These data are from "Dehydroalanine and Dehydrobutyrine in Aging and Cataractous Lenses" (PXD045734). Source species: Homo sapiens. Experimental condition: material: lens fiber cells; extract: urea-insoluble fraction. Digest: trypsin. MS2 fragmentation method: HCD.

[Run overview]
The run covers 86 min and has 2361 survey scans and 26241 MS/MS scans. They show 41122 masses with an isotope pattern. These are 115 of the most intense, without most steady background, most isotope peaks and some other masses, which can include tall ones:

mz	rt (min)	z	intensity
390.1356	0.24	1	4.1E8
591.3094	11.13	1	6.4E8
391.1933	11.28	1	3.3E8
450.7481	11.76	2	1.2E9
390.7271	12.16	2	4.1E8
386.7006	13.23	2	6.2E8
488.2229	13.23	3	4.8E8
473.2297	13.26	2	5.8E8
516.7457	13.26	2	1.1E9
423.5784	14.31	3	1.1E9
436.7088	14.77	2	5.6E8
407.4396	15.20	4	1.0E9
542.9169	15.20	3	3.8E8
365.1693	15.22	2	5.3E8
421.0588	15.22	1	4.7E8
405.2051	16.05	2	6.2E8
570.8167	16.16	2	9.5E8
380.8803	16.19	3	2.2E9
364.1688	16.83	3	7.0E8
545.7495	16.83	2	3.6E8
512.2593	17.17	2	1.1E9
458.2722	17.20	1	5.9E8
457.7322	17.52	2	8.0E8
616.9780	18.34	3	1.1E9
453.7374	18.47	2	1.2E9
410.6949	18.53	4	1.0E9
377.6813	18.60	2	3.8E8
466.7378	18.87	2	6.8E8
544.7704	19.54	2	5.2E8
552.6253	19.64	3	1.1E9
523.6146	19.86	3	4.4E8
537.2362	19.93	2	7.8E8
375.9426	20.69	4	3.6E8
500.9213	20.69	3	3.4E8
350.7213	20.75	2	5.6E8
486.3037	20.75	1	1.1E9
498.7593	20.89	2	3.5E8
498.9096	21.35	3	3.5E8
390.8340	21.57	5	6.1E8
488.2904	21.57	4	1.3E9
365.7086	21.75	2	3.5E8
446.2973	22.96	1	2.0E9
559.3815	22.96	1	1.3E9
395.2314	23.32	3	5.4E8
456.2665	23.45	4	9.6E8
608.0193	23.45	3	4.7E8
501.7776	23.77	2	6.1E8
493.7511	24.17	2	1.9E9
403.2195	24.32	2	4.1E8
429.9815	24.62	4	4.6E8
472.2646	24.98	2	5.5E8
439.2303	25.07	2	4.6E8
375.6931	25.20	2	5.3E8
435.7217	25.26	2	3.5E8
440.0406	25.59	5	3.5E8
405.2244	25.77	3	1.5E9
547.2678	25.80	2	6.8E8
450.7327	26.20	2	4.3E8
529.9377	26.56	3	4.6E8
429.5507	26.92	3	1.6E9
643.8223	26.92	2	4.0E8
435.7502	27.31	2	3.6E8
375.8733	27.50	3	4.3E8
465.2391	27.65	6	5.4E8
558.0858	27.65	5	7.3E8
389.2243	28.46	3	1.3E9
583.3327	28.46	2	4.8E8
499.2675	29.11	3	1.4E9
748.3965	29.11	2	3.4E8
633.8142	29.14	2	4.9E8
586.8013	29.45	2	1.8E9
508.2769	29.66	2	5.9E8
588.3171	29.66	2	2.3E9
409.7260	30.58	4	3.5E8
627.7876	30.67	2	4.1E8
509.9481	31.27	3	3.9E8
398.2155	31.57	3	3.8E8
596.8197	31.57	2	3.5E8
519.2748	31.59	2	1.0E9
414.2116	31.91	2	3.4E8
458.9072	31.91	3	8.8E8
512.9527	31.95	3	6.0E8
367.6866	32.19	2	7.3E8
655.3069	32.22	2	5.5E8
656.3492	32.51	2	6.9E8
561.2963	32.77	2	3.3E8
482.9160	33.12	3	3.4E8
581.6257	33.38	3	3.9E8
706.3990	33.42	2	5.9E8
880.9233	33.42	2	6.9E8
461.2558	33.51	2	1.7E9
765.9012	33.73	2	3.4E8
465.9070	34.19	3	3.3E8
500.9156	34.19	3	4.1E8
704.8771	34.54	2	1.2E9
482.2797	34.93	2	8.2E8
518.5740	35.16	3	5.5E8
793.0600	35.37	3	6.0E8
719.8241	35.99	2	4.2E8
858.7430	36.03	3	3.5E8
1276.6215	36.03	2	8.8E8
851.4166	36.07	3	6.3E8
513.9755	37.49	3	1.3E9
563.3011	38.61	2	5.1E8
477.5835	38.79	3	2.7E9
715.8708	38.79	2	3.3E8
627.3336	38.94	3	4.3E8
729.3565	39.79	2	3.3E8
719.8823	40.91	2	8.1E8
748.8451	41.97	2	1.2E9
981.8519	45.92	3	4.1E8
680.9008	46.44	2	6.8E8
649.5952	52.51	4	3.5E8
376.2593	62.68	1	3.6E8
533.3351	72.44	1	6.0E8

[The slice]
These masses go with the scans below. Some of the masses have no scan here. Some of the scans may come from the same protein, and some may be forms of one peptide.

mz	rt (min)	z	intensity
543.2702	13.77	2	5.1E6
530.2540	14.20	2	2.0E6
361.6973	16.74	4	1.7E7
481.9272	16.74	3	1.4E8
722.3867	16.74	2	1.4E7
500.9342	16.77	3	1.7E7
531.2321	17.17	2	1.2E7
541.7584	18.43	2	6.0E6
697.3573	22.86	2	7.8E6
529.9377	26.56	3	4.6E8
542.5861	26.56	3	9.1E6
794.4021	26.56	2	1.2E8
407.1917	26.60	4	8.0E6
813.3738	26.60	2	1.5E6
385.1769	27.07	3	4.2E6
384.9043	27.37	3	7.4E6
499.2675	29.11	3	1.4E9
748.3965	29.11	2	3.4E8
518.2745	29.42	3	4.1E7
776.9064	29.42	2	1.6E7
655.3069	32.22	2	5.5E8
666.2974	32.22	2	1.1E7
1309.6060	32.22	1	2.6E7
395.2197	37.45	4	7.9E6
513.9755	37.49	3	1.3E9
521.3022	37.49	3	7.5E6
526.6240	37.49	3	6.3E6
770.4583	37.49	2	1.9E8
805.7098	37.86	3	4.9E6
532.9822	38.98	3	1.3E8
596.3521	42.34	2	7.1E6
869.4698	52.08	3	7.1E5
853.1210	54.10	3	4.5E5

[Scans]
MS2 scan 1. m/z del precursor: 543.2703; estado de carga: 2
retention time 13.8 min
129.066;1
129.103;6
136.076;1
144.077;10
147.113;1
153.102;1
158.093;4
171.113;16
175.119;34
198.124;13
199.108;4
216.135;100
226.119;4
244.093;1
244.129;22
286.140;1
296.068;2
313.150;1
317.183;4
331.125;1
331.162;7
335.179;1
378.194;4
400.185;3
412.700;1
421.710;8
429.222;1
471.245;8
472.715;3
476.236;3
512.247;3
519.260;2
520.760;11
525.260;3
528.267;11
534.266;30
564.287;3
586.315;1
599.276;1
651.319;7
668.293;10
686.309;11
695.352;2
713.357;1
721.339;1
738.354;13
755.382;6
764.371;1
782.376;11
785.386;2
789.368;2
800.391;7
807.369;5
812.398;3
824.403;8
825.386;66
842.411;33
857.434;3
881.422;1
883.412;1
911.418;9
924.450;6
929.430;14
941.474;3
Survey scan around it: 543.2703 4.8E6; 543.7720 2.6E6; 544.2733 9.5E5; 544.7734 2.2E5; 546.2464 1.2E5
Assignments:
136.08 → immonium Y
158.09 → y1-NH3+
175.12 → y1+
216.14 → a2+
226.12 → b2-H2O+
244.13 → b2+
313.15 → b3-H2O+
331.16 → b3+
378.19 → y6++
400.19 → b4-H2O+
412.70 → y7-H2O++
421.71 → y7++
471.25 → y8++
534.27 → p-H2O++
564.29 → y4-NH3+
651.32 → y5-NH3+
738.35 → y6-NH3+
755.38 → y6+
824.40 → y7-H2O+
825.39 → y7-NH3+
842.41 → y7+
911.42 → b8+
924.45 → y8-NH3+
941.47 → y8+
Peptide: (+57.02)-SVSSSSYRR - 0.90

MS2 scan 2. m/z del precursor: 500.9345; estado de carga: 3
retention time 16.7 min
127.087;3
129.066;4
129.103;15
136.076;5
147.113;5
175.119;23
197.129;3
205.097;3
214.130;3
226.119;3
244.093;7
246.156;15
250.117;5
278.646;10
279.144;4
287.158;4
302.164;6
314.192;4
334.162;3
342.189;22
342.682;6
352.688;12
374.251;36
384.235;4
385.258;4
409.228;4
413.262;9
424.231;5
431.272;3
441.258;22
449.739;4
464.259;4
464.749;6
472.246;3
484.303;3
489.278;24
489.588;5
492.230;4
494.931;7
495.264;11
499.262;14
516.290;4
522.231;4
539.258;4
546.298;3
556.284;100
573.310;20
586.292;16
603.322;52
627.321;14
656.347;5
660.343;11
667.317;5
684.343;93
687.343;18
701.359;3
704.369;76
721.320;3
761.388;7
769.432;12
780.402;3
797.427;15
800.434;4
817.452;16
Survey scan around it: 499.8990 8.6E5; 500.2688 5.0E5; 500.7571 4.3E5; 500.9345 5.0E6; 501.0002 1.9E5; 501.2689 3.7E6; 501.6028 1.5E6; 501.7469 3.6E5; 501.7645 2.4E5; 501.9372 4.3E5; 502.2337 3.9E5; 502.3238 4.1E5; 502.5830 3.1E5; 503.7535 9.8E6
Assignments:
175.12 → y1+
214.13 → b1+
244.09 → internal-DQ
246.16 → y2+
278.65 → b4++
302.16 → y5++
314.19 → a2+
334.16 → b5-NH3++
342.19 → b2+
352.69 → y6++
374.25 → y3+
409.23 → y7++
413.26 → a3+
424.23 → b3-NH3+
441.26 → b3+
449.74 → b7++
464.26 → y8-H2O++
464.75 → y8-NH3++
489.28 → y4+
494.93 → p-H2O+++
495.26 → p-NH3+++
539.26 → b4-NH3+
556.28 → b4+
586.29 → y5-NH3+
603.32 → y5+
656.35 → a5+
667.32 → b5-NH3+
684.34 → b5+
687.34 → y6-NH3+
704.37 → y6+
769.43 → a6+
780.40 → b6-NH3+
797.43 → b6+
800.43 → y7-NH3+
817.45 → y7+
Peptide: (+57.02)-RQVDQLTNDKAR - 0.90

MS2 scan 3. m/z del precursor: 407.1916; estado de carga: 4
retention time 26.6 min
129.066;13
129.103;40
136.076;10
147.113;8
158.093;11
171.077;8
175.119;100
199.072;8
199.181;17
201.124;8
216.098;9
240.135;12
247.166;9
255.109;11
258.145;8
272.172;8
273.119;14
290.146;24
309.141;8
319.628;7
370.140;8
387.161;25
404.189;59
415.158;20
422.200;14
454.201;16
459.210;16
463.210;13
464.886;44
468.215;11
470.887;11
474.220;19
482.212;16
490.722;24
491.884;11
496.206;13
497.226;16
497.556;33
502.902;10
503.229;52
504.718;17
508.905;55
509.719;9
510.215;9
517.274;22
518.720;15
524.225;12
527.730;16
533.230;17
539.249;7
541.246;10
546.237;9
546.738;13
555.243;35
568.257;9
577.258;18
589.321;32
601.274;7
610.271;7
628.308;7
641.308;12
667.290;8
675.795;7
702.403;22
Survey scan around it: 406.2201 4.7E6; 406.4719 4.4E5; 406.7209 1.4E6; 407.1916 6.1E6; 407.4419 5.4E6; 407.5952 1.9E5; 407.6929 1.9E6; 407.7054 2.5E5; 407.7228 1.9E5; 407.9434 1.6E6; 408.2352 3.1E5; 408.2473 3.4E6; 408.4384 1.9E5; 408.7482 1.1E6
Assignments:
158.09 → y1-NH3+
175.12 → y1+
199.07 → b2-NH3+
216.10 → b2+
240.14 → internal-EK-H2O
258.15 → internal-EK
273.12 → y2-NH3+
290.15 → y2+
387.16 → y3-NH3+
404.19 → y3+
470.89 → y11+++
482.21 → b8-NH3++
490.72 → b8++
508.91 → y12+++
517.27 → y4+
518.72 → y8-H2O++
527.73 → y8++
546.24 → b9-H2O++
555.24 → b9++
568.26 → y9-H2O++
577.26 → y9++
628.31 → y5-H2O+
641.31 → y10++
Peptide: TNEKVELQELNDR with a calcium ion in place of two protons (+37.947 Da); the site is not settled - 0.90

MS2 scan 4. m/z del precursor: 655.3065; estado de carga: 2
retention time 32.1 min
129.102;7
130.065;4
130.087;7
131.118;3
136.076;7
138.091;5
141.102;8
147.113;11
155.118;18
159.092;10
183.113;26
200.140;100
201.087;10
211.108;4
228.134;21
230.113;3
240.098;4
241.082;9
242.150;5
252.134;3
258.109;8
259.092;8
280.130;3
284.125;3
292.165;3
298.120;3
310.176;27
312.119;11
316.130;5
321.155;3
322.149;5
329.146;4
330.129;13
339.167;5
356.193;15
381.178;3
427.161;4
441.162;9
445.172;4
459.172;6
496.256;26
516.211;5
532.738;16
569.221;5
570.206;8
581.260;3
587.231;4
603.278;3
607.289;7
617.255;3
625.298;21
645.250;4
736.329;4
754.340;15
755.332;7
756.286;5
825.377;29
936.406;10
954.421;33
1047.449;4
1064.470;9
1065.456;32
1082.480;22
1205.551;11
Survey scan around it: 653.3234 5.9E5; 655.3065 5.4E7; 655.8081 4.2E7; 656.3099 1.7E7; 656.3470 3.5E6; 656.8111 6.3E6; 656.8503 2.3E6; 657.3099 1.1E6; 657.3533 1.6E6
Assignments:
129.10 → y1-H2O+
130.09 → y1-NH3+
136.08 → immonium Y
147.11 → y1+
159.09 → immonium W
200.14 → a2+
201.09 → internal-EA
211.11 → b2-NH3+
228.13 → b2+
230.11 → internal-QE-CO
240.10 → internal-QE-H2O
241.08 → internal-EE-H2O
242.15 → internal-LQ
258.11 → internal-QE
259.09 → internal-EE
292.17 → y2-H2O+
298.12 → internal-EW-H2O
310.18 → y2+
312.12 → internal-EAE-H2O
316.13 → internal-EW
329.15 → internal-QEA
330.13 → internal-EAE
339.17 → b3-NH3+
356.19 → b3+
427.16 → internal-EEW-H2O
445.17 → internal-EEW
459.17 → internal-EAEE
496.26 → y3+
516.21 → internal-AEEW
532.74 → y8-H2O++
607.29 → y4-H2O+
625.30 → y4+
736.33 → y5-H2O+
754.34 → y5+
825.38 → y6+
936.41 → y7-H2O+
954.42 → y7+
1064.47 → y8-H2O+
1065.46 → y8-NH3+
1082.48 → y8+
Peptide: NLQEAEEWYK - 0.99

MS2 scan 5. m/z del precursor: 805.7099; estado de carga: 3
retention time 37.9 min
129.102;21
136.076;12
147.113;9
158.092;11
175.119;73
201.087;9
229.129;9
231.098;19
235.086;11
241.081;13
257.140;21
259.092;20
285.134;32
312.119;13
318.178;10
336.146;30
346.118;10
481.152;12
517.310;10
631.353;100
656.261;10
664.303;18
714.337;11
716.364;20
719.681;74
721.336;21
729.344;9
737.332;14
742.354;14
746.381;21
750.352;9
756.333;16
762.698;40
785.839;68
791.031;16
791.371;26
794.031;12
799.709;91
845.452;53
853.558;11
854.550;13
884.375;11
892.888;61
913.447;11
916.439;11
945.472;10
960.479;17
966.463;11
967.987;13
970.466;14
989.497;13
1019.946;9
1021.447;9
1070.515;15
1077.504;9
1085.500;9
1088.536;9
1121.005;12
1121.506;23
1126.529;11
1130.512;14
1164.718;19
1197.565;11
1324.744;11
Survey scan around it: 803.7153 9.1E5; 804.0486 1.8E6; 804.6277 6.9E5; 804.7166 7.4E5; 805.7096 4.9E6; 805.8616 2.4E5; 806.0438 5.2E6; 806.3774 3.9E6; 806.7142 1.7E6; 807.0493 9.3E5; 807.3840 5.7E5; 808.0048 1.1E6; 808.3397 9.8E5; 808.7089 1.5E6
Assignments:
158.09 → y1-NH3+
175.12 → y1+
201.09 → internal-EA
229.13 → y2-NH3+
231.10 → a2+
241.08 → b2-H2O+
259.09 → b2+
312.12 → b3-H2O+
481.15 → b4+
517.31 → y5+
631.35 → y6+
664.30 → b11++
719.68 → y19+++
729.34 → y7-NH3+
746.38 → y7+
762.70 → y20+++
785.84 → b13++
799.71 → p-H2O+++
845.45 → y8+
884.38 → b15-NH3++
892.89 → b15++
960.48 → y9+
967.99 → y17++
1019.95 → b18-H2O++
1070.52 → y10-H2O+
1085.50 → b19++
1088.54 → y10+
1121.01 → b20++
1121.51 → b20++ M+1
Peptide: EEAENTLQSFRQDVDNASLAR with a sodium ion in place of a proton (+21.982 Da); the site is not settled - 0.90

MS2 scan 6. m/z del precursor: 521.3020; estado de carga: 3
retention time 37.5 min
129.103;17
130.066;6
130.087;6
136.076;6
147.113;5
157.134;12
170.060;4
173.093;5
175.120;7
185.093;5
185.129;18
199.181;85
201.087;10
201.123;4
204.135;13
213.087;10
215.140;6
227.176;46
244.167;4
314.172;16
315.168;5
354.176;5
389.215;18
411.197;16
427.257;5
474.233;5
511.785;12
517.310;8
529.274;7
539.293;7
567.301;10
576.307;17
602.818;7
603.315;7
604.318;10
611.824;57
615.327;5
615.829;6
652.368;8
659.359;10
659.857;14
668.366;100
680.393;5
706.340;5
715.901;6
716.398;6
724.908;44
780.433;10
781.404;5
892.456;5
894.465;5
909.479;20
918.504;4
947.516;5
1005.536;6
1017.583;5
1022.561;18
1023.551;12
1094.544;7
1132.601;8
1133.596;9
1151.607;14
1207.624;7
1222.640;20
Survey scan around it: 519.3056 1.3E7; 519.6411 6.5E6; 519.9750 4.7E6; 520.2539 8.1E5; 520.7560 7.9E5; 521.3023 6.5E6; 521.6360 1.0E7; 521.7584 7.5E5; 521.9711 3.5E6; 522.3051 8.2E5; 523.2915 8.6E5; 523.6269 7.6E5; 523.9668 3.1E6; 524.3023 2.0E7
Assignments: no assignments
Peptide: no peptide assigned

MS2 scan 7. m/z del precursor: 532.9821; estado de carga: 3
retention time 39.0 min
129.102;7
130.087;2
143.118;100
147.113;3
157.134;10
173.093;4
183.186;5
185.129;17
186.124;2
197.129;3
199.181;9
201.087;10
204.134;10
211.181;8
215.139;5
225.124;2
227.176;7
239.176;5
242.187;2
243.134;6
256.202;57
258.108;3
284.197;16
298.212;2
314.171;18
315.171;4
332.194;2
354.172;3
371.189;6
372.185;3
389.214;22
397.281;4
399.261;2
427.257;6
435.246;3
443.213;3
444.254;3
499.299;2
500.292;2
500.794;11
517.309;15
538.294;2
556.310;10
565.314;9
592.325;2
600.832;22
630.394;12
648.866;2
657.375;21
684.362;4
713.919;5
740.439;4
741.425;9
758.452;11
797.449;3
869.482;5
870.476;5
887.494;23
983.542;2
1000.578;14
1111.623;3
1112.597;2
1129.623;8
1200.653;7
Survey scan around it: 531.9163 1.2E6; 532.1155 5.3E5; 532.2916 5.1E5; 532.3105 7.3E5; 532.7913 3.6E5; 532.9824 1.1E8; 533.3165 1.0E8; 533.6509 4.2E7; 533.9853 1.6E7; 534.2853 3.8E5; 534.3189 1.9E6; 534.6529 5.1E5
Assignments:
129.10 → y1-H2O+
130.09 → y1-NH3+
143.12 → a1+
147.11 → y1+
157.13 → internal-LA-CO
173.09 → internal-AE-CO
185.13 → internal-LA
186.12 → y2-H2O+
199.18 → internal-LL-CO
201.09 → internal-AE
204.13 → y2+
215.14 → internal-EL-CO
225.12 → internal-EL-H2O
227.18 → internal-LL
242.19 → internal-LK
243.13 → internal-EL
256.20 → a2+
258.11 → internal-EQ
284.20 → b2+
298.21 → internal-LLA
314.17 → internal-LAE
332.19 → y3+
372.19 → y4-NH3+
389.21 → y4+
397.28 → b3+
427.26 → internal-LLAE
435.25 → y8-H2O++
443.21 → internal-AELE
444.25 → y8++
500.79 → y9++
517.31 → y5+
556.31 → y10-H2O++
565.31 → y10++
592.33 → y11-NH3++
600.83 → y11++
630.39 → y6+
648.87 → y12-NH3++
657.38 → y12++
713.92 → y13++
741.43 → y7-NH3+
758.45 → y7+
869.48 → y8-H2O+
870.48 → y8-NH3+
887.49 → y8+
1000.58 → y9+
1112.60 → y10-NH3+
1129.62 → y10+
1200.65 → y11+
Peptide: (+57.02)-ILLAELEQLKGQGK - 0.80

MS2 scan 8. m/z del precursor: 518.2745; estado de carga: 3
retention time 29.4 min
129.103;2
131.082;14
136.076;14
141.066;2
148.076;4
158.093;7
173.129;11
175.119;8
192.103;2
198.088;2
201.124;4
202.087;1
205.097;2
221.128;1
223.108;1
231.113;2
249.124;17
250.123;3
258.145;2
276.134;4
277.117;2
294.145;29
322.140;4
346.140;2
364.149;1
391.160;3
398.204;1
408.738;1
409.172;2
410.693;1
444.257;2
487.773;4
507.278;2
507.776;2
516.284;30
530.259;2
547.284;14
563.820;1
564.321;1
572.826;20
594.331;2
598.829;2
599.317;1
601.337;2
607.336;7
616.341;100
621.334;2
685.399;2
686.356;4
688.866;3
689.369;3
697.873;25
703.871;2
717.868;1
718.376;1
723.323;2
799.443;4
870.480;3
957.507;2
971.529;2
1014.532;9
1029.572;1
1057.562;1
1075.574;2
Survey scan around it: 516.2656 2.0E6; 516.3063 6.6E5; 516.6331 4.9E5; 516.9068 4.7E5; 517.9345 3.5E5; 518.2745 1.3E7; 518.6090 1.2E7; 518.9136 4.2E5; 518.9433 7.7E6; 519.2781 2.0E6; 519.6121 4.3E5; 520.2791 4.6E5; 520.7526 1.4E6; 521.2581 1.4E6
Assignments:
131.08 → a1+
136.08 → immonium Y
158.09 → y1-NH3+
173.13 → internal-SL-CO
175.12 → y1+
201.12 → internal-SL
258.15 → internal-SLG
294.15 → a2+
322.14 → b2+
391.16 → b3-H2O+
408.74 → y7++
409.17 → b3+
444.26 → y8++
487.77 → y9++
507.28 → y10-H2O++
507.78 → y10-H2O++ M+1
516.28 → y10++
530.26 → y5-NH3+
547.28 → y5+
563.82 → y11-H2O++
564.32 → y11-H2O++ M+1
572.83 → y11++
607.34 → y12-H2O++
616.34 → y12++
686.36 → y6-NH3+
688.87 → y13-H2O++
689.37 → y13-H2O++ M+1
697.87 → y13++
799.44 → y7-NH3+
870.48 → y8-NH3+
957.51 → y9-NH3+
1014.53 → y10-NH3+
Peptide: (+57.02)-TYSLGSALRPSTSR - 0.85

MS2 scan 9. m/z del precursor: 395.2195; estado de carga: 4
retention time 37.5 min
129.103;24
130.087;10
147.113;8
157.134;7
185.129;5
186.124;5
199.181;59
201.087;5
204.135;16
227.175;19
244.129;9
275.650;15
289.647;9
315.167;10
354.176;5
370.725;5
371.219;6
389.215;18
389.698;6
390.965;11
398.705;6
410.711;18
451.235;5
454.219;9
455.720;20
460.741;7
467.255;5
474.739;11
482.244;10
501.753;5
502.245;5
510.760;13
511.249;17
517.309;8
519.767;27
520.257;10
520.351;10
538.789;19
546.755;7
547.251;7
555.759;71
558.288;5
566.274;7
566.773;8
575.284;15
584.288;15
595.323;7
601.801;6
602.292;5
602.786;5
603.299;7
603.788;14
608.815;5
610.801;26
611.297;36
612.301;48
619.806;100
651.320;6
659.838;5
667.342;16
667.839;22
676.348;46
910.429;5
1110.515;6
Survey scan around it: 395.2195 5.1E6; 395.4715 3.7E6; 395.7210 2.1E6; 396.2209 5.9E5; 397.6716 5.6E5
Assignments:
129.10 → y1-H2O+
130.09 → y1-NH3+
147.11 → y1+
157.13 → internal-LA-CO
185.13 → internal-LA
186.12 → y2-H2O+
199.18 → a2+
201.09 → internal-AE
204.14 → y2+
227.18 → b2+
315.17 → y3-NH3+
371.22 → y7-NH3++
389.22 → y4+
390.97 → p-NH3++++
451.24 → y12+++
454.22 → y8-H2O++
510.76 → y9-H2O++
511.25 → y9-NH3++
517.31 → y5+
519.77 → y9++
575.28 → y10-H2O++
584.29 → y10++
595.32 → b10++
610.80 → y11-H2O++
611.30 → y11-NH3++
619.81 → y11++
667.34 → y12-H2O++
667.84 → y12-NH3++
676.35 → y12++
Peptide: ILLAELEQLKGQGK with a calcium ion in place of two protons (+37.947 Da) (unlocalised) - 0.90

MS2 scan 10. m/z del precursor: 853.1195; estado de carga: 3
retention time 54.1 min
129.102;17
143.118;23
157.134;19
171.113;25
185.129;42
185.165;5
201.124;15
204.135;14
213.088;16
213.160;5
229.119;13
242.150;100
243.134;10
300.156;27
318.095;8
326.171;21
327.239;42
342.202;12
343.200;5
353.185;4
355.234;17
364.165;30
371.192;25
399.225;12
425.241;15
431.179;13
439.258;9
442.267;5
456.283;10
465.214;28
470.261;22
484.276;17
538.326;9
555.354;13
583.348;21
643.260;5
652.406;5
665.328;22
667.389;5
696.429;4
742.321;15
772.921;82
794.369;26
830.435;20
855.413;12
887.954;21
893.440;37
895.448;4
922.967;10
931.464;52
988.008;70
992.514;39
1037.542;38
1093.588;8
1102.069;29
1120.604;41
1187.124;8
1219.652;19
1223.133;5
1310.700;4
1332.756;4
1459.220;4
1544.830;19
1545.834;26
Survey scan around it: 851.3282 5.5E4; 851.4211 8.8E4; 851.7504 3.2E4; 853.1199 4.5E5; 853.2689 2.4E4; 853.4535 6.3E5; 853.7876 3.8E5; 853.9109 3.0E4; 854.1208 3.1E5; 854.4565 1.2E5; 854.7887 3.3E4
Assignments:
129.10 → y1-H2O+
143.12 → internal-GL-CO
157.13 → a2+
171.11 → internal-GL
185.13 → b2+
185.17 → internal-VL-CO
201.12 → internal-LS
204.14 → y2+
213.09 → internal-DP
213.16 → internal-VL
229.12 → internal-EV
242.15 → b3+
243.13 → internal-LE
300.16 → internal-GLE
318.10 → internal-SDD
326.17 → internal-PDL
327.24 → a4+
342.20 → internal-LEV
355.23 → b4+
364.17 → y3+
371.19 → internal-AGLE
399.23 → internal-GLEV
425.24 → internal-PDLV
431.18 → internal-LSDD
456.28 → a5+
465.21 → y4+
484.28 → b5+
555.35 → a6+
583.35 → b6+
652.41 → internal-PDLVKV
665.33 → y6+
696.43 → b7+
772.92 → y14++
794.37 → y7+
830.44 → y15++
887.95 → y16++
893.44 → y8+
931.46 → y17++
988.01 → y18++
992.51 → y9+
1037.54 → y19++
1102.07 → y20++
1120.60 → y10+
1187.12 → y22++
1332.76 → y12+
1544.83 → y14+
1545.83 → y14+ M+1
Peptide: LAGLEVLSDDPDLVKVVESLTC(+57.02)GK - 0.99

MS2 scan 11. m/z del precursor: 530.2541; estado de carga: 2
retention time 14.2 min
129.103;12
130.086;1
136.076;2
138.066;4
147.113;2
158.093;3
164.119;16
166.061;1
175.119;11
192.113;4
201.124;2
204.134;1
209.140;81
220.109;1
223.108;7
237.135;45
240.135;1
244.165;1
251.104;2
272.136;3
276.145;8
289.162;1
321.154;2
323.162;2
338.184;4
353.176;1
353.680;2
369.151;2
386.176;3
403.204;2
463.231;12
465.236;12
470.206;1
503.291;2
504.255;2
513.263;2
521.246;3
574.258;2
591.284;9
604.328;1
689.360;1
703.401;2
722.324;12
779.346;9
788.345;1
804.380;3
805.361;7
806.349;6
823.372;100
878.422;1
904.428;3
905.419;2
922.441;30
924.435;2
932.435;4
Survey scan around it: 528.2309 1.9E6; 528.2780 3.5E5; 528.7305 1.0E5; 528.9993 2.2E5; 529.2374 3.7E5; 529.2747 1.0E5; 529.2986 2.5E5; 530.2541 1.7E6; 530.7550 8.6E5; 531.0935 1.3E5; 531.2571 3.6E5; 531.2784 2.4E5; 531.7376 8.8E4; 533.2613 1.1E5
Assignments:
158.09 → y1-NH3+
175.12 → y1+
201.12 → internal-VT
209.14 → a2+
237.14 → b2+
272.14 → y2-NH3+
289.16 → y2+
338.18 → b3+
386.18 → b7++
403.20 → y3+
504.26 → y4+
521.25 → p-H2O++
574.26 → y5-NH3+
591.28 → y5+
722.32 → y6+
805.36 → y7-H2O+
806.35 → y7-NH3+
823.37 → y7+
904.43 → y8-H2O+
905.42 → y8-NH3+
922.44 → y8+
Peptide: HVTMSTNNR - 0.99

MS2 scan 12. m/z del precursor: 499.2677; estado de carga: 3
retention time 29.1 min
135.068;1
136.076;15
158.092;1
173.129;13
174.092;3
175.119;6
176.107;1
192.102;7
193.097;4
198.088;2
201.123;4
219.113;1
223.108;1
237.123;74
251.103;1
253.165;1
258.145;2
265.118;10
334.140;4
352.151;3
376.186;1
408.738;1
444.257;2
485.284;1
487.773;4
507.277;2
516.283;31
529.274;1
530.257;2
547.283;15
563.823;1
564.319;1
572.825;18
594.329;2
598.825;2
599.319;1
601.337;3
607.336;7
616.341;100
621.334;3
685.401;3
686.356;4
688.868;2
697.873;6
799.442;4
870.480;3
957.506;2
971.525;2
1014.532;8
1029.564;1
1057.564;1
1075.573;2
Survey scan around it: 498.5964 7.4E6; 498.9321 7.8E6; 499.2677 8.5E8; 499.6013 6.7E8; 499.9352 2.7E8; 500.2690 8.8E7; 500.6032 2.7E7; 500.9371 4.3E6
Relative to scan 8, the neutral mass is about 57.02 Da lighter. The peaks in common include that scan's y5+, y7++, y8++, y9++, y10++, y11++, y12++ and y13++. Shifted by that mass: scan 8's b2+ to 265.12, b3+ to 352.15.
Assignments:
136.08 → immonium Y
158.09 → y1-NH3+
173.13 → internal-SL-CO
175.12 → y1+
201.12 → internal-SL
223.11 → internal-YS-CO
237.12 → a2+
251.10 → internal-YS
258.15 → internal-SLG
265.12 → b2+
334.14 → b3-H2O+
352.15 → b3+
408.74 → y7++
444.26 → y8++
487.77 → y9++
507.28 → y10-H2O++
516.28 → y10++
529.27 → y5-H2O+
530.26 → y5-NH3+
547.28 → y5+
563.82 → y11-H2O++
564.32 → y11-H2O++ M+1
572.83 → y11++
607.34 → y12-H2O++
616.34 → y12++
686.36 → y6-NH3+
688.87 → y13-H2O++
697.87 → y13++
799.44 → y7-NH3+
870.48 → y8-NH3+
957.51 → y9-NH3+
1014.53 → y10-NH3+
Peptide: TYSLGSALRPSTSR - 0.99

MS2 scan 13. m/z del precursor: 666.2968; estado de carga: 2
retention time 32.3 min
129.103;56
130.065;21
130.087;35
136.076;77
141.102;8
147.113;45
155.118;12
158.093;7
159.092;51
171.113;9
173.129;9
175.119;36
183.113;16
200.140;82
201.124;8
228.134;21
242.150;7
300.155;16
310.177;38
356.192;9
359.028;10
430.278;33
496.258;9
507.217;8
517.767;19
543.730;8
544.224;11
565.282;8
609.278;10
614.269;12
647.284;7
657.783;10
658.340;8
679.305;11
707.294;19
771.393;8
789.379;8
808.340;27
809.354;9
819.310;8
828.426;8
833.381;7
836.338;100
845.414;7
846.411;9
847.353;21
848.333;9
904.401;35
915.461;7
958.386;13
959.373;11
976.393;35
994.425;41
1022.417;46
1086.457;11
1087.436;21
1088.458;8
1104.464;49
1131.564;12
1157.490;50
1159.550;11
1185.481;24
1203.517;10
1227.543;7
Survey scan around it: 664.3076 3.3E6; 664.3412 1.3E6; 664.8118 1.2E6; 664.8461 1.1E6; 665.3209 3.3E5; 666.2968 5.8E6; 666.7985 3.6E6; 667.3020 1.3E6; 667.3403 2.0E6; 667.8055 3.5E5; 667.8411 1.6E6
Compared with scan 4, the neutral mass is about 21.98 Da heavier. The peaks in common include that scan's b2+, b3+, y1+, y2+ and y3+. Shifted by that mass: scan 4's y4+ to 647.28, y6+ to 847.35, y7+ to 976.39, y8+ to 1104.46.
Assignments:
129.10 → y1-H2O+
130.09 → y1-NH3+
136.08 → immonium Y
147.11 → y1+
159.09 → immonium W
200.14 → a2+
228.13 → b2+
242.15 → internal-LQ
310.18 → y2+
356.19 → b3+
496.26 → y3+
543.73 → y8-H2O++
544.22 → y8-NH3++
609.28 → y9++
647.28 → y4+
657.78 → p-NH3++
808.34 → a7+
819.31 → b7-NH3+
836.34 → b7+
847.35 → y6+
958.39 → y7-H2O+
959.37 → y7-NH3+
976.39 → y7+
994.43 → a8+
1022.42 → b8+
1086.46 → y8-H2O+
1087.44 → y8-NH3+
1104.46 → y8+
1157.49 → a9+
1185.48 → b9+
Peptide: NLQEAEEWYK plus a sodium ion in place of a proton (+21.982 Da), site not determined - 0.90

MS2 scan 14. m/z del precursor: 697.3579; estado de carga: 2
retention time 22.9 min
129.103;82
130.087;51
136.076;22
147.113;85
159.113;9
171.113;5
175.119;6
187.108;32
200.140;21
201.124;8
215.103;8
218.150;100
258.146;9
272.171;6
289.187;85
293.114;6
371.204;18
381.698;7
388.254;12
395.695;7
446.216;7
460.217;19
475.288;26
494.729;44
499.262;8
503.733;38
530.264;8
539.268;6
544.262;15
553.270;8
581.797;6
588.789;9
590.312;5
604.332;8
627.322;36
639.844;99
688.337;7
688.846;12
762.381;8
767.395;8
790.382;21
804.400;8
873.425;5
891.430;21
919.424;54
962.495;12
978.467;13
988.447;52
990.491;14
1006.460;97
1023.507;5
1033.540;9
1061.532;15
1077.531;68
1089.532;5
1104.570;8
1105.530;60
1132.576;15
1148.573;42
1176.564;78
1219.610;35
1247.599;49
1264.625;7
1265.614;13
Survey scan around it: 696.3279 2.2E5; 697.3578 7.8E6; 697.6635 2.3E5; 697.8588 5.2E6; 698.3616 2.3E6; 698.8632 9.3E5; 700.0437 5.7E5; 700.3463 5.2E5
Assignments:
129.10 → y1-H2O+
130.09 → y1-NH3+
136.08 → immonium Y
147.11 → y1+
171.11 → internal-VA
187.11 → a2+
200.14 → y2-H2O+
201.12 → y2-NH3+
215.10 → b2+
218.15 → y2+
258.15 → internal-SVA
289.19 → y3+
293.11 → internal-YE
371.20 → b3+
388.25 → y4+
395.70 → b6++
460.22 → b7++
475.29 → y5+
494.73 → b8-H2O++
499.26 → b4+
503.73 → b8++
544.26 → b9-H2O++
553.27 → b9++
581.80 → y10-NH3++
588.79 → b10++
590.31 → y10++
604.33 → y6+
627.32 → b5+
639.84 → y11++
688.85 → p-NH3++
767.40 → y7+
790.38 → b6+
891.43 → a7+
919.42 → b7+
978.47 → a8+
988.45 → b8-H2O+
1006.46 → b8+
1023.51 → y9+
1077.53 → a9+
1105.53 → b9+
1148.57 → a10+
1176.56 → b10+
1219.61 → a11+
1247.60 → b11+
Peptide: DVRQQYESVAAK - 0.99

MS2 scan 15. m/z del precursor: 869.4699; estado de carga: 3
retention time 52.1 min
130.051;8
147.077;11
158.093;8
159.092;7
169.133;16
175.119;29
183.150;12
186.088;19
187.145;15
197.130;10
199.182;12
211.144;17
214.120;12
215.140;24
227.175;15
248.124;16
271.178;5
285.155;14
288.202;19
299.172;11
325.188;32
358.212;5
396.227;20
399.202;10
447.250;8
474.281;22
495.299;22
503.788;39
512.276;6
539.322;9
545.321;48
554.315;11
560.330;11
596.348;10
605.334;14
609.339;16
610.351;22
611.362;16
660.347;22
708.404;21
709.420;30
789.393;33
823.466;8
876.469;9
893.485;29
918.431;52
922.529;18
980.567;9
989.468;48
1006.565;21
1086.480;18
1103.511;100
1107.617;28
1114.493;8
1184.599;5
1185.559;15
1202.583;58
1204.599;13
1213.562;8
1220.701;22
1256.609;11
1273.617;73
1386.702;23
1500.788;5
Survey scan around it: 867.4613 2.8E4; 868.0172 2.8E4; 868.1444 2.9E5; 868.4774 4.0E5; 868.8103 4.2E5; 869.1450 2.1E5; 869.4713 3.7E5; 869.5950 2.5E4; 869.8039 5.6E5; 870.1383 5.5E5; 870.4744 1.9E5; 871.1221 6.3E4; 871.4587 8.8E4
Assignments:
158.09 → y1-NH3+
159.09 → immonium W
175.12 → y1+
186.09 → internal-GQ
187.15 → a2+
197.13 → b2-H2O+
199.18 → internal-LL-CO
214.12 → internal-VN
215.14 → b2+
227.18 → internal-LL
271.18 → y2-NH3+
285.16 → internal-AVN
288.20 → y2+
299.17 → internal-VQA
325.19 → internal-PVQ
396.23 → internal-PVQA
399.20 → internal-NVGQ
474.28 → y3+
539.32 → b5+
545.32 → y4+
609.34 → internal-PVQAVN
610.35 → b6+
660.35 → y5+
709.42 → b7+
789.39 → y6+
823.47 → b8+
918.43 → y7+
922.53 → b9+
989.47 → y8+
1086.48 → y9-NH3+
1103.51 → y9+
1107.62 → b11+
1185.56 → y10-NH3+
1202.58 → y10+
1220.70 → b12+
1273.62 → y11+
1386.70 → y12+
Peptide: ITPVQAVNVGQLLAVNAEEDAWLR - 0.99

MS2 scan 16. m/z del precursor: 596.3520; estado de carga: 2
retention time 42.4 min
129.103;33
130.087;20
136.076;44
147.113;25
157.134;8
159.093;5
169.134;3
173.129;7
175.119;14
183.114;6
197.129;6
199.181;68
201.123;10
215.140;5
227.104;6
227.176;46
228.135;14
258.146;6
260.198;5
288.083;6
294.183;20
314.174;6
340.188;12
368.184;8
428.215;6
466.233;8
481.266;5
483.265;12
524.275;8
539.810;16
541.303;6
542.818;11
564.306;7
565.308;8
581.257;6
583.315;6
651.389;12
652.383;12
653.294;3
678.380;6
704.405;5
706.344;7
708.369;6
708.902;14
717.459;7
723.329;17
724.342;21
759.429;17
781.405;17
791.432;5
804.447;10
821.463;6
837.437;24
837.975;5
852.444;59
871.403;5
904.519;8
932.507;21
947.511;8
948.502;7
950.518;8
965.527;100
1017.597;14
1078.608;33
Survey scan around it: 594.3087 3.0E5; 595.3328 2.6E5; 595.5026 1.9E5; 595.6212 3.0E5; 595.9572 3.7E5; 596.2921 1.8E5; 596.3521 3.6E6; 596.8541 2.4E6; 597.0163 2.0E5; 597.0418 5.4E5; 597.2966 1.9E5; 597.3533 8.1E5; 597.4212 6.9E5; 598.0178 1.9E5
Compared with scan 9, the neutral mass is about 386.16 Da lighter. Recurring here: scan 9's b2+ and y1+. Moved by the same mass, divided by the ion's charge: scan 9's y12++ to 483.27 (y8++ here).
Assignments:
129.10 → y1-H2O+
130.09 → y1-NH3+
147.11 → y1+
199.18 → a2+
227.18 → b2+
260.20 → y2+
314.17 → internal-LAE
483.27 → y8++
539.81 → y9++
781.41 → y6+
804.45 → b7+
852.44 → y7+
932.51 → b8+
947.51 → y8-H2O+
948.50 → y8-NH3+
965.53 → y8+
1078.61 → y9+
Peptide: ILLAELEQLK, carrying a sodium ion in place of a proton (+21.982 Da) at an undetermined site - 0.90

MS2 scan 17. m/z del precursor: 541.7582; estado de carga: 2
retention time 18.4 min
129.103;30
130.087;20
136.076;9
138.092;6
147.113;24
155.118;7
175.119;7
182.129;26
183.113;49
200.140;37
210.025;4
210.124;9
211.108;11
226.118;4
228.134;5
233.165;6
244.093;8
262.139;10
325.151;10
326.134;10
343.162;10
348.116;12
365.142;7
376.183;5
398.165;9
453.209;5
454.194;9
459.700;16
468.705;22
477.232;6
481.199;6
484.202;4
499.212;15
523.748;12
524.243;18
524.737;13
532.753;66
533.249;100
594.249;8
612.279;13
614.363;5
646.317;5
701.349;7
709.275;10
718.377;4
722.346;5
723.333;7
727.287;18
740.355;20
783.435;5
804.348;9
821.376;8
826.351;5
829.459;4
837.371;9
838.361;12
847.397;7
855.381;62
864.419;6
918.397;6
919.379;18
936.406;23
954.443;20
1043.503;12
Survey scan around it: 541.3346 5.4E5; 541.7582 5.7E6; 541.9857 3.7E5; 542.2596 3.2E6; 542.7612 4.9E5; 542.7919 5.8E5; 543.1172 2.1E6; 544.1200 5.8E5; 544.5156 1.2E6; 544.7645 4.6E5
Assignments:
129.10 → y1-H2O+
130.09 → y1-NH3+
147.11 → y1+
200.14 → a2+
210.12 → b2-H2O+
211.11 → b2-NH3+
228.13 → b2+
262.14 → y2+
348.12 → b3-NH3+
365.14 → b3+
376.18 → y3+
477.23 → y4+
532.75 → p-H2O++
533.25 → p-NH3++
701.35 → y6-NH3+
718.38 → y6+
804.35 → b7-NH3+
821.38 → b7+
837.37 → y7-H2O+
838.36 → y7-NH3+
855.38 → y7+
918.40 → b8-H2O+
919.38 → b8-NH3+
936.41 → b8+
954.44 → y8+
Peptide: QVDQLTNDK with a sodium ion in place of a proton (+21.982 Da); the site is not settled - 0.90

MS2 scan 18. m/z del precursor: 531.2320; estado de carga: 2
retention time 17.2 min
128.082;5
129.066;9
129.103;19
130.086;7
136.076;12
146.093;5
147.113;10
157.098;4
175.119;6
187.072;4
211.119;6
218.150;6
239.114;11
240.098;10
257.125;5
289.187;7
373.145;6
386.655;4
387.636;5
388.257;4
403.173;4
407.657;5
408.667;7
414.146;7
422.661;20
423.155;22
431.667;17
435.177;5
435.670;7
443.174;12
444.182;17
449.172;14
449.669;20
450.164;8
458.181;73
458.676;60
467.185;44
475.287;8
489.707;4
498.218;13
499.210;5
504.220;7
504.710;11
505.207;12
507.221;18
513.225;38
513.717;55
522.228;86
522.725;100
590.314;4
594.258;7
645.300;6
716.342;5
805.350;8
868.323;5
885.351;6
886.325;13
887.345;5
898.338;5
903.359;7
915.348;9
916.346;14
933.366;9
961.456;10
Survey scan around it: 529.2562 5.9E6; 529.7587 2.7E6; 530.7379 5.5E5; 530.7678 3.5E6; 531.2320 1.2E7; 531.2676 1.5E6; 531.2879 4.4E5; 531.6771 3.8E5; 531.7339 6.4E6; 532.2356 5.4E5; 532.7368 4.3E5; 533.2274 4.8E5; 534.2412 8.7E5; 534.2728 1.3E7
Compared with scan 14, this peptide measures about 332.25 Da lighter. Recurring here: that scan's y1+, y2+, y3+, y4+ and y5+. Shifted by that mass: scan 14's b11+ to 915.35 (b8+ here).
Assignments:
129.10 → y1-H2O+
130.09 → y1-NH3+
136.08 → immonium Y
147.11 → y1+
218.15 → y2+
239.11 → b2-H2O+
240.10 → b2-NH3+
257.13 → b2+
289.19 → y3+
388.26 → y4+
403.17 → y7++
475.29 → y5+
522.23 → p-H2O++
522.73 → p-NH3++
915.35 → b8+
Peptide: QQYESVAAK with a calcium ion in place of two protons (+37.947 Da); the site is not settled - 0.75

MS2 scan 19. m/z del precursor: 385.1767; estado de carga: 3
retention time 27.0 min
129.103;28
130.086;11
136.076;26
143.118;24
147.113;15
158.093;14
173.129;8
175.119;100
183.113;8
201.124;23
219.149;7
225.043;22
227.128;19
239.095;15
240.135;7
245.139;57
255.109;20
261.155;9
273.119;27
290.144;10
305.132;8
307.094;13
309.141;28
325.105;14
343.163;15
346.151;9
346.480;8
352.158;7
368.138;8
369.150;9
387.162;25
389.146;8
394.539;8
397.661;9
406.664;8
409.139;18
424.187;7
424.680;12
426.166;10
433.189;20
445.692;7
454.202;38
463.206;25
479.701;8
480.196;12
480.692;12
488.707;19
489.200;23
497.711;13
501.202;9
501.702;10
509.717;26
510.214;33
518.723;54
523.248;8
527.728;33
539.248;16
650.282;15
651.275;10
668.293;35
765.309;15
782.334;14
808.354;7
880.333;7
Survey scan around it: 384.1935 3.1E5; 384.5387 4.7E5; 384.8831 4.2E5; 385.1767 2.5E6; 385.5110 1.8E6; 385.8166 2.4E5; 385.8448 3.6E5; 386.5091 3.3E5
Against scan 3, this peptide measures about 472.23 Da lighter. Recurring here: scan 3's y1+, y2+ and y8++.
Assignments:
158.09 → y1-NH3+
175.12 → y1+
201.12 → a2+
273.12 → y2-NH3+
290.14 → y2+
309.14 → y7+++
343.16 → internal-LND
387.16 → y3-NH3+
397.66 → y6-H2O++
406.66 → y6++
409.14 → internal-LQE(+37.95)
454.20 → y7-H2O++
463.21 → y7++
518.72 → y8-H2O++
527.73 → y8++
Peptide: VELQELNDR, carrying a calcium ion in place of two protons (+37.947 Da) at an undetermined site - 0.90

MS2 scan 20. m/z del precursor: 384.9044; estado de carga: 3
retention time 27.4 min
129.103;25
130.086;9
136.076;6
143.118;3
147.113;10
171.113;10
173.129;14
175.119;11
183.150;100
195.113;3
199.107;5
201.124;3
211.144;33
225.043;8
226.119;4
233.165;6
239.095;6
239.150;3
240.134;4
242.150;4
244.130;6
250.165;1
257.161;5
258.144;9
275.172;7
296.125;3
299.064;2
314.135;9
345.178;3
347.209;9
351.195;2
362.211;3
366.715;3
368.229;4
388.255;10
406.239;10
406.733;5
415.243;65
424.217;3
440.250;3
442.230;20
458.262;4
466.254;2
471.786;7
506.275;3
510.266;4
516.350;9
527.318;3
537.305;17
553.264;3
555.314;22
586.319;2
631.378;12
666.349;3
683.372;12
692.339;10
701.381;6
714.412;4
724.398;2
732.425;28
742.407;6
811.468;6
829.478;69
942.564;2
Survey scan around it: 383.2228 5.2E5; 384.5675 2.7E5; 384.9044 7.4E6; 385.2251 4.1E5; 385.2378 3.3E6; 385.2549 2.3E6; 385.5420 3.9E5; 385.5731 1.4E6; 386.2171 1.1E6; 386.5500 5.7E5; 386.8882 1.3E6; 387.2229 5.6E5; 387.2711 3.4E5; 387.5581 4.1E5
Assignments:
129.10 → y1-H2O+
130.09 → y1-NH3+
147.11 → y1+
171.11 → internal-PT-CO
183.15 → a2+
199.11 → internal-PT
211.14 → b2+
242.15 → internal-IQ
244.13 → internal-DK
250.17 → y4-NH3++
257.16 → y2-H2O+
258.14 → y2-NH3+
275.17 → y2+
296.13 → internal-PTD-H2O
314.14 → internal-PTD
345.18 → internal-TDK
347.21 → y9+++
366.72 → y6++
388.26 → y3+
406.24 → y7-H2O++
406.73 → y7-NH3++
415.24 → y7++
442.23 → internal-PTDK
458.26 → internal-TDKI
471.79 → y8++
516.35 → y4+
555.31 → internal-PTDKI
631.38 → y5+
683.37 → internal-PTDKIQ
714.41 → y6-H2O+
732.43 → y6+
811.47 → y7-H2O+
829.48 → y7+
942.56 → y8+
Peptide: LPLPTDKIQK - 0.99

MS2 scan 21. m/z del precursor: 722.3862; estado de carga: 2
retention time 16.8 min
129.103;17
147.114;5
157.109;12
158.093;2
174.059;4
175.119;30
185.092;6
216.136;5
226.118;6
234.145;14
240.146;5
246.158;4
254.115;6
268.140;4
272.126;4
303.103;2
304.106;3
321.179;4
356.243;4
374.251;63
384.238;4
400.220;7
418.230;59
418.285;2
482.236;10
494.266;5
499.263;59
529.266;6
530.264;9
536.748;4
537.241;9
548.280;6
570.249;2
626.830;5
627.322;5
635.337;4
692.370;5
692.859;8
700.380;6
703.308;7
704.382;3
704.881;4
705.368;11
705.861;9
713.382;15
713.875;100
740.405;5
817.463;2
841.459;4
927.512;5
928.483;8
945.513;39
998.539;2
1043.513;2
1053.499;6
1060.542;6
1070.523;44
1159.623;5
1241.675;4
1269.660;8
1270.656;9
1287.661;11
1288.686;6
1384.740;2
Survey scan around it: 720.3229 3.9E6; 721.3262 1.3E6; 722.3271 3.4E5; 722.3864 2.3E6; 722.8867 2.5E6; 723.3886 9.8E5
Compared with scan 2, the neutral mass is about 57.02 Da lighter. The peaks in common include scan 2's y1+, y2+, y3+, y6+ and y7+. Shifted by that mass: that scan's b3+ to 384.24, b4+ to 499.26, b5+ to 627.32, b6+ to 740.41.
Assignments:
157.11 → y1-H2O+
158.09 → y1-NH3+
175.12 → y1+
246.16 → y2+
268.14 → b2-NH3+
356.24 → a3+
374.25 → y3+
384.24 → b3+
400.22 → y7-H2O++
482.24 → b4-NH3+
499.26 → b4+
627.32 → b5+
635.34 → b11++
704.38 → y6+
713.38 → p-H2O++
713.88 → p-NH3++
740.41 → b6+
817.46 → y7+
841.46 → b7+
927.51 → y8-H2O+
928.48 → y8-NH3+
945.51 → y8+
1043.51 → y9-NH3+
1053.50 → b9-NH3+
1060.54 → y9+
1070.52 → b9+
1159.62 → y10+
1269.66 → b11+
1270.66 → y11-NH3+
1287.66 → y11+
Peptide: RQVDQLTNDKAR - 0.99

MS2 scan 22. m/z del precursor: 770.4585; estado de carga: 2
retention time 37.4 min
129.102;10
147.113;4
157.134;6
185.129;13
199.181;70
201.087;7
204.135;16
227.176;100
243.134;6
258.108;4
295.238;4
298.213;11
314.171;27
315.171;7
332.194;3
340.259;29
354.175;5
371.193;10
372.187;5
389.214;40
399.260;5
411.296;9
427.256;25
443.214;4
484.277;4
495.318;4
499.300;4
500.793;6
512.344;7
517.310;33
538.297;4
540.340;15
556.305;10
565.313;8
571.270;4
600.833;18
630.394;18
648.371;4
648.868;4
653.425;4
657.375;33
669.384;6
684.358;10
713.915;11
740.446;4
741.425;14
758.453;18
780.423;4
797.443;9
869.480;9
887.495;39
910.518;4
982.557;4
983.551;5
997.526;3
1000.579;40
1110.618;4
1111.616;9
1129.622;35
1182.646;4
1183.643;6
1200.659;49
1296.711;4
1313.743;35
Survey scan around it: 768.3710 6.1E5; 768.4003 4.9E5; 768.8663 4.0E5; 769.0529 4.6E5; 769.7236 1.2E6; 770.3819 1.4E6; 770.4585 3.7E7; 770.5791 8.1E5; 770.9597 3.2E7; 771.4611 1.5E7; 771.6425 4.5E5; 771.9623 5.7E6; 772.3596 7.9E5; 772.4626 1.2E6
Relative to scan 9, this peptide measures about 37.95 Da lighter. Recurring here: scan 9's b2+, y1+, y2+, y4+ and y5+. Shifted by that mass, divided by the ion's charge: scan 9's y9++ to 500.79, y10++ to 565.31, y11++ to 600.83, y12++ to 657.38.
Assignments:
129.10 → y1-H2O+
147.11 → y1+
157.13 → internal-LA-CO
185.13 → internal-LA
199.18 → a2+
201.09 → internal-AE
204.14 → y2+
227.18 → b2+
243.13 → internal-EL
258.11 → internal-EQ
298.21 → internal-LLA
314.17 → internal-LAE
332.19 → y3+
340.26 → b3+
371.19 → internal-LEQ
372.19 → y4-NH3+
389.21 → y4+
411.30 → b4+
427.26 → internal-LLAE
443.21 → internal-AELE
484.28 → internal-LEQL
500.79 → y9++
512.34 → a5+
517.31 → y5+
540.34 → b5+
556.31 → y10-H2O++
565.31 → y10++
600.83 → y11++
630.39 → y6+
648.37 → y12-H2O++
648.87 → y12-NH3++
653.43 → b6+
657.38 → y12++
713.92 → y13++
741.43 → y7-NH3+
758.45 → y7+
869.48 → y8-H2O+
887.50 → y8+
910.52 → b8+
983.55 → y9-NH3+
1000.58 → y9+
1111.62 → y10-H2O+
1129.62 → y10+
1182.65 → y11-H2O+
1183.64 → y11-NH3+
1200.66 → y11+
1296.71 → y12-NH3+
1313.74 → y12+
Peptide: ILLAELEQLKGQGK - 0.99

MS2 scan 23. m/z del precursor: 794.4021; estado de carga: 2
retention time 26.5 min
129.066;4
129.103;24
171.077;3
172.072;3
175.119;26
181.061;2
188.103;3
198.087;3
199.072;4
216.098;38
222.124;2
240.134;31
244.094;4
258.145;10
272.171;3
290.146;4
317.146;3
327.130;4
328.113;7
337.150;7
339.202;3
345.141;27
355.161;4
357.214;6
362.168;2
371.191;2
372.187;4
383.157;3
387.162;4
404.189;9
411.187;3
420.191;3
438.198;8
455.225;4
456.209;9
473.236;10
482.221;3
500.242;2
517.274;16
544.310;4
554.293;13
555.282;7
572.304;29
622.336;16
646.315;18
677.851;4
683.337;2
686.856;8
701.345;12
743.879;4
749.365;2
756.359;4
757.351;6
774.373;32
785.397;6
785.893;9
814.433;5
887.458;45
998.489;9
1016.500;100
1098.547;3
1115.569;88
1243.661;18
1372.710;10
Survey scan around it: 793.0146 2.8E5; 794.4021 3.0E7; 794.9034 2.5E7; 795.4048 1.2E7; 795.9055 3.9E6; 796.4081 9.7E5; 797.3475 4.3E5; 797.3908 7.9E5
Against scan 3, the neutral mass is about 37.95 Da lighter. Shared peaks include that scan's b2+, y1+, y2+, y3+ and y4+. Moved by the same mass, divided by the ion's charge: that scan's y10++ to 622.34.
Assignments:
175.12 → y1+
188.10 → a2+
198.09 → b2-H2O+
199.07 → b2-NH3+
216.10 → b2+
240.13 → internal-EK-H2O
244.09 → internal-NE
258.15 → internal-EK
290.15 → y2+
317.15 → a3+
327.13 → b3-H2O+
328.11 → b3-NH3+
339.20 → internal-EKV-H2O
345.14 → b3+
357.21 → internal-EKV
371.19 → internal-ELQ
372.19 → internal-NEK
387.16 → y3-NH3+
404.19 → y3+
455.23 → b4-H2O+
456.21 → b4-NH3+
473.24 → b4+
500.24 → y4-NH3+
517.27 → y4+
544.31 → a5+
554.29 → b5-H2O+
555.28 → b5-NH3+
572.30 → b5+
622.34 → y10++
646.32 → y5+
677.85 → y11-H2O++
683.34 → b6-H2O+
686.86 → y11++
701.35 → b6+
743.88 → y12++
756.36 → y6-H2O+
757.35 → y6-NH3+
774.37 → y6+
785.40 → p-H2O++
785.89 → p-NH3++
814.43 → b7+
887.46 → y7+
998.49 → y8-H2O+
1016.50 → y8+
1098.55 → y9-NH3+
1115.57 → y9+
1243.66 → y10+
1372.71 → y11+
Peptide: TNEKVELQELNDR - 0.99

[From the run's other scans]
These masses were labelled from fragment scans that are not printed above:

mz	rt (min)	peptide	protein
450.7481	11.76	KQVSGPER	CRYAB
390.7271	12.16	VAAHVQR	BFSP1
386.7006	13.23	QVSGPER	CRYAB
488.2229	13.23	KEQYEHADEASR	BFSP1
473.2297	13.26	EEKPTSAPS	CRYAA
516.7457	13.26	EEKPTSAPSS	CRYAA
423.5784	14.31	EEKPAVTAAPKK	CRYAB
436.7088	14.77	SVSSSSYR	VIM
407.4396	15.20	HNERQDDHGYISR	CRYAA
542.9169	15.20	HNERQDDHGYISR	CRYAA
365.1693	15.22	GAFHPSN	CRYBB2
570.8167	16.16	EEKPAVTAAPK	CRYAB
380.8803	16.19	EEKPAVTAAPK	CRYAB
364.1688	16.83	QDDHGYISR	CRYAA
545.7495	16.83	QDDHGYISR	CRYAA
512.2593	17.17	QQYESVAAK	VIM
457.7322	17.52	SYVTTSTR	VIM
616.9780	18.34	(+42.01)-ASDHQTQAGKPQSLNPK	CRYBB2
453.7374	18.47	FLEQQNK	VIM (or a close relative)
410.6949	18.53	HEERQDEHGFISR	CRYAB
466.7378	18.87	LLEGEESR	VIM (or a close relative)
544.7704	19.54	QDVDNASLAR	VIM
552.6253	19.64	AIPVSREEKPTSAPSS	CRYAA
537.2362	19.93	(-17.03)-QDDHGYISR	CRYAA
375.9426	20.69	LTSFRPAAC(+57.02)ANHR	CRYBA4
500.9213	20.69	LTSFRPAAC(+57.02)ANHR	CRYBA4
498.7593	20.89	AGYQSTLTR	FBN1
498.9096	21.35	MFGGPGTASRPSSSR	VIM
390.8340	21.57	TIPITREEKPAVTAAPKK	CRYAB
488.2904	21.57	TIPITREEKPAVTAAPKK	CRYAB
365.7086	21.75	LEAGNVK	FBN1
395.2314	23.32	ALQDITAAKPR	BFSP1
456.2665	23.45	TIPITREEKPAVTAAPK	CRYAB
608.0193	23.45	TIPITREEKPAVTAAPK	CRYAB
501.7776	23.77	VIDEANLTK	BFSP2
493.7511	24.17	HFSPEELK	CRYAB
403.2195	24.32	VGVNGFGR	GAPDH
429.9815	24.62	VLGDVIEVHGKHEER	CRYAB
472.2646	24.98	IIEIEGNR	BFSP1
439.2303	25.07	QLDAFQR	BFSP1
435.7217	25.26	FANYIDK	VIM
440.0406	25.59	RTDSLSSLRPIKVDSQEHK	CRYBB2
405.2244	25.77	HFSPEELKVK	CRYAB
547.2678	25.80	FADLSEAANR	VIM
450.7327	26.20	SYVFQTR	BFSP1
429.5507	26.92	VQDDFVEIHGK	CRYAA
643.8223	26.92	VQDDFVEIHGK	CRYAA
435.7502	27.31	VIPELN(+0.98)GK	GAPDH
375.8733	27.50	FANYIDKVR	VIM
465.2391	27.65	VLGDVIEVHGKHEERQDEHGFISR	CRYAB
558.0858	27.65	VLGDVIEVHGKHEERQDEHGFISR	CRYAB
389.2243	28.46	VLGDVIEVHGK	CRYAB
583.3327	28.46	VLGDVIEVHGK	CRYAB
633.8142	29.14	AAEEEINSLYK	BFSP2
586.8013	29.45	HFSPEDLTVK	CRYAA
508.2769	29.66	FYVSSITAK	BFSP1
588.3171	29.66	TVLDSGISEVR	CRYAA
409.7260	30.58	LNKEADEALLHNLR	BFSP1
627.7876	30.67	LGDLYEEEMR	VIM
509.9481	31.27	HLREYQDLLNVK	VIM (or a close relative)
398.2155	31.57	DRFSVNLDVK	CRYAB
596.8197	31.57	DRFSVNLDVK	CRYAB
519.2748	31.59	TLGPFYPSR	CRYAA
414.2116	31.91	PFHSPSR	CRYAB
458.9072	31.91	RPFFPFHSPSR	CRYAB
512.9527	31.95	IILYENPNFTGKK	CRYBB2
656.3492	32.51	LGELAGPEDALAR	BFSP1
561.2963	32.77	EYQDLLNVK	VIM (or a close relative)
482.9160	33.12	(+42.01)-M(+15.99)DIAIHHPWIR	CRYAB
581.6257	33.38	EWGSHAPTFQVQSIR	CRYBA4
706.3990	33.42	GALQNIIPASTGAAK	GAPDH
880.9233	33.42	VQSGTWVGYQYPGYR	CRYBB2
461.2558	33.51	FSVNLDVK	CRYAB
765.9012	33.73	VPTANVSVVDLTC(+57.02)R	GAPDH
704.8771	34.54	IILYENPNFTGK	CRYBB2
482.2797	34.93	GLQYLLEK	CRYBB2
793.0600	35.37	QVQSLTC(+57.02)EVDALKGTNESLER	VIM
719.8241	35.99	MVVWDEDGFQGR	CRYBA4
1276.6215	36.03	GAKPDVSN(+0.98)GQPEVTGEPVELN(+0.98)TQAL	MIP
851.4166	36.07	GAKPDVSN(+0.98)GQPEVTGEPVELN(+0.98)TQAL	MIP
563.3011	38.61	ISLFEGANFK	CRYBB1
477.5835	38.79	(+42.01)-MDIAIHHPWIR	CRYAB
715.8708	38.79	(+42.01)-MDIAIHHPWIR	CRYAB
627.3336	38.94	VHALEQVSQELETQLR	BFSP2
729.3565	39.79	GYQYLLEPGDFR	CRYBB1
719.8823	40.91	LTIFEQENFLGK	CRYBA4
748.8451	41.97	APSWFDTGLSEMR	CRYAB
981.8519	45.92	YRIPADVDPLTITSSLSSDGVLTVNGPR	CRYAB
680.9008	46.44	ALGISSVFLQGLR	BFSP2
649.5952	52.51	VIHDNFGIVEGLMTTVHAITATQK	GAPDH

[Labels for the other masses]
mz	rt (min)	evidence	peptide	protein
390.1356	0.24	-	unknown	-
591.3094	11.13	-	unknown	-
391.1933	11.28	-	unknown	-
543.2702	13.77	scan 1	(+57.02)-SVSSSSYRR	VIM
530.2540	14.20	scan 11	HVTMSTNNR	TDRD7
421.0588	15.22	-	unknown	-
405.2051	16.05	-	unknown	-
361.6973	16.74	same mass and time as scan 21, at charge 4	RQVDQLTNDKAR	VIM
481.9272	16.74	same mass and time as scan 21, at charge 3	RQVDQLTNDKAR	VIM
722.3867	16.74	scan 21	RQVDQLTNDKAR	VIM
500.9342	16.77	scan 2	(+57.02)-RQVDQLTNDKAR	VIM
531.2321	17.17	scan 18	QQYESVAAK and a calcium ion in place of two protons (+37.947 Da), position not fixed by the fragments (uncertain)	VIM, if the peptide is right
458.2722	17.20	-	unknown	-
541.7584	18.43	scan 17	QVDQLTNDK plus a sodium ion in place of a proton (+21.982 Da), site not determined	VIM
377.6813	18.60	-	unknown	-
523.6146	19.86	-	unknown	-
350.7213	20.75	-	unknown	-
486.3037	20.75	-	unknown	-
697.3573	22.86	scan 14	DVRQQYESVAAK	VIM
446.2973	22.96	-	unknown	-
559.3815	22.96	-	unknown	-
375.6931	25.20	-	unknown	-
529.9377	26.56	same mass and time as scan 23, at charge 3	TNEKVELQELNDR	VIM (or a close relative)
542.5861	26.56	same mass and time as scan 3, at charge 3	TNEKVELQELNDR, carrying a calcium ion in place of two protons (+37.947 Da) at an undetermined site	VIM (or a close relative)
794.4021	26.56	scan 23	TNEKVELQELNDR	VIM (or a close relative)
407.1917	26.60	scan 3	TNEKVELQELNDR with a calcium ion in place of two protons (+37.947 Da) (unlocalised)	VIM (or a close relative)
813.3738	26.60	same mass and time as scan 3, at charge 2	TNEKVELQELNDR, carrying a calcium ion in place of two protons (+37.947 Da) at an undetermined site	VIM (or a close relative)
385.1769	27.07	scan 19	VELQELNDR plus a calcium ion in place of two protons (+37.947 Da), site not determined	VIM (or a close relative)
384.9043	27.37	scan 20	LPLPTDKIQK	TDRD7
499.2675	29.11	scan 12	TYSLGSALRPSTSR	VIM
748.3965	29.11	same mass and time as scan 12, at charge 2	TYSLGSALRPSTSR	VIM
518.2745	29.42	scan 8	(+57.02)-TYSLGSALRPSTSR	VIM
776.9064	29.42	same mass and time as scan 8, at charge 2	(+57.02)-TYSLGSALRPSTSR	VIM
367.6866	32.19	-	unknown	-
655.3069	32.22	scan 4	NLQEAEEWYK	VIM (or a close relative)
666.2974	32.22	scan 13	NLQEAEEWYK + a sodium ion in place of a proton (+21.982 Da) (site open)	VIM (or a close relative)
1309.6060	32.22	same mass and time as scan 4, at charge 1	NLQEAEEWYK	VIM (or a close relative)
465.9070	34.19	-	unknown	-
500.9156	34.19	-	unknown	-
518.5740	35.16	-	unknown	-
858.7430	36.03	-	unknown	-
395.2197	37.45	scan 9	ILLAELEQLKGQGK with a calcium ion in place of two protons (+37.947 Da) (unlocalised)	VIM
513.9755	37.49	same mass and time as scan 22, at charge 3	ILLAELEQLKGQGK	VIM
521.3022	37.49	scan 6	unknown	-
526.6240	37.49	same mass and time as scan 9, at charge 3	ILLAELEQLKGQGK + a calcium ion in place of two protons (+37.947 Da) (site open)	VIM
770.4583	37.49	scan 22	ILLAELEQLKGQGK	VIM
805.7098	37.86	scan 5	EEAENTLQSFRQDVDNASLAR with a sodium ion in place of a proton (+21.982 Da); the site is not settled	VIM
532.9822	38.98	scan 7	(+57.02)-ILLAELEQLKGQGK (uncertain)	VIM, if the peptide is right
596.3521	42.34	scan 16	ILLAELEQLK, carrying a sodium ion in place of a proton (+21.982 Da) at an undetermined site	VIM
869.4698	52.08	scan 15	ITPVQAVNVGQLLAVNAEEDAWLR	TDRD7
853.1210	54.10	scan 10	LAGLEVLSDDPDLVKVVESLTC(+57.02)GK	TDRD7
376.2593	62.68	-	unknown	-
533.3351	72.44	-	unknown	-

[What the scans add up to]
- Scans 1, 2, 3, 4, 5, 8, 9, 12, 13, 14, 16, 17, 19, 21, 22 and 23: 11 peptides of Vimentin (VIM, P08670). These scans cover residues 5-13, 37-50, 101-113, 130-143, 159-170, 197-217 and 271-292 of its 466 residues. 3 of the peptides could also come from a close relative. Scans 7 and 18 may belong here too.
- Scans 10, 11, 15 and 20: 4 peptides of Tudor domain-containing protein 7 (TDRD7, Q8NHU6). These scans cover residues 180-188, 406-415, 508-531 and 579-602 of its 1098 residues.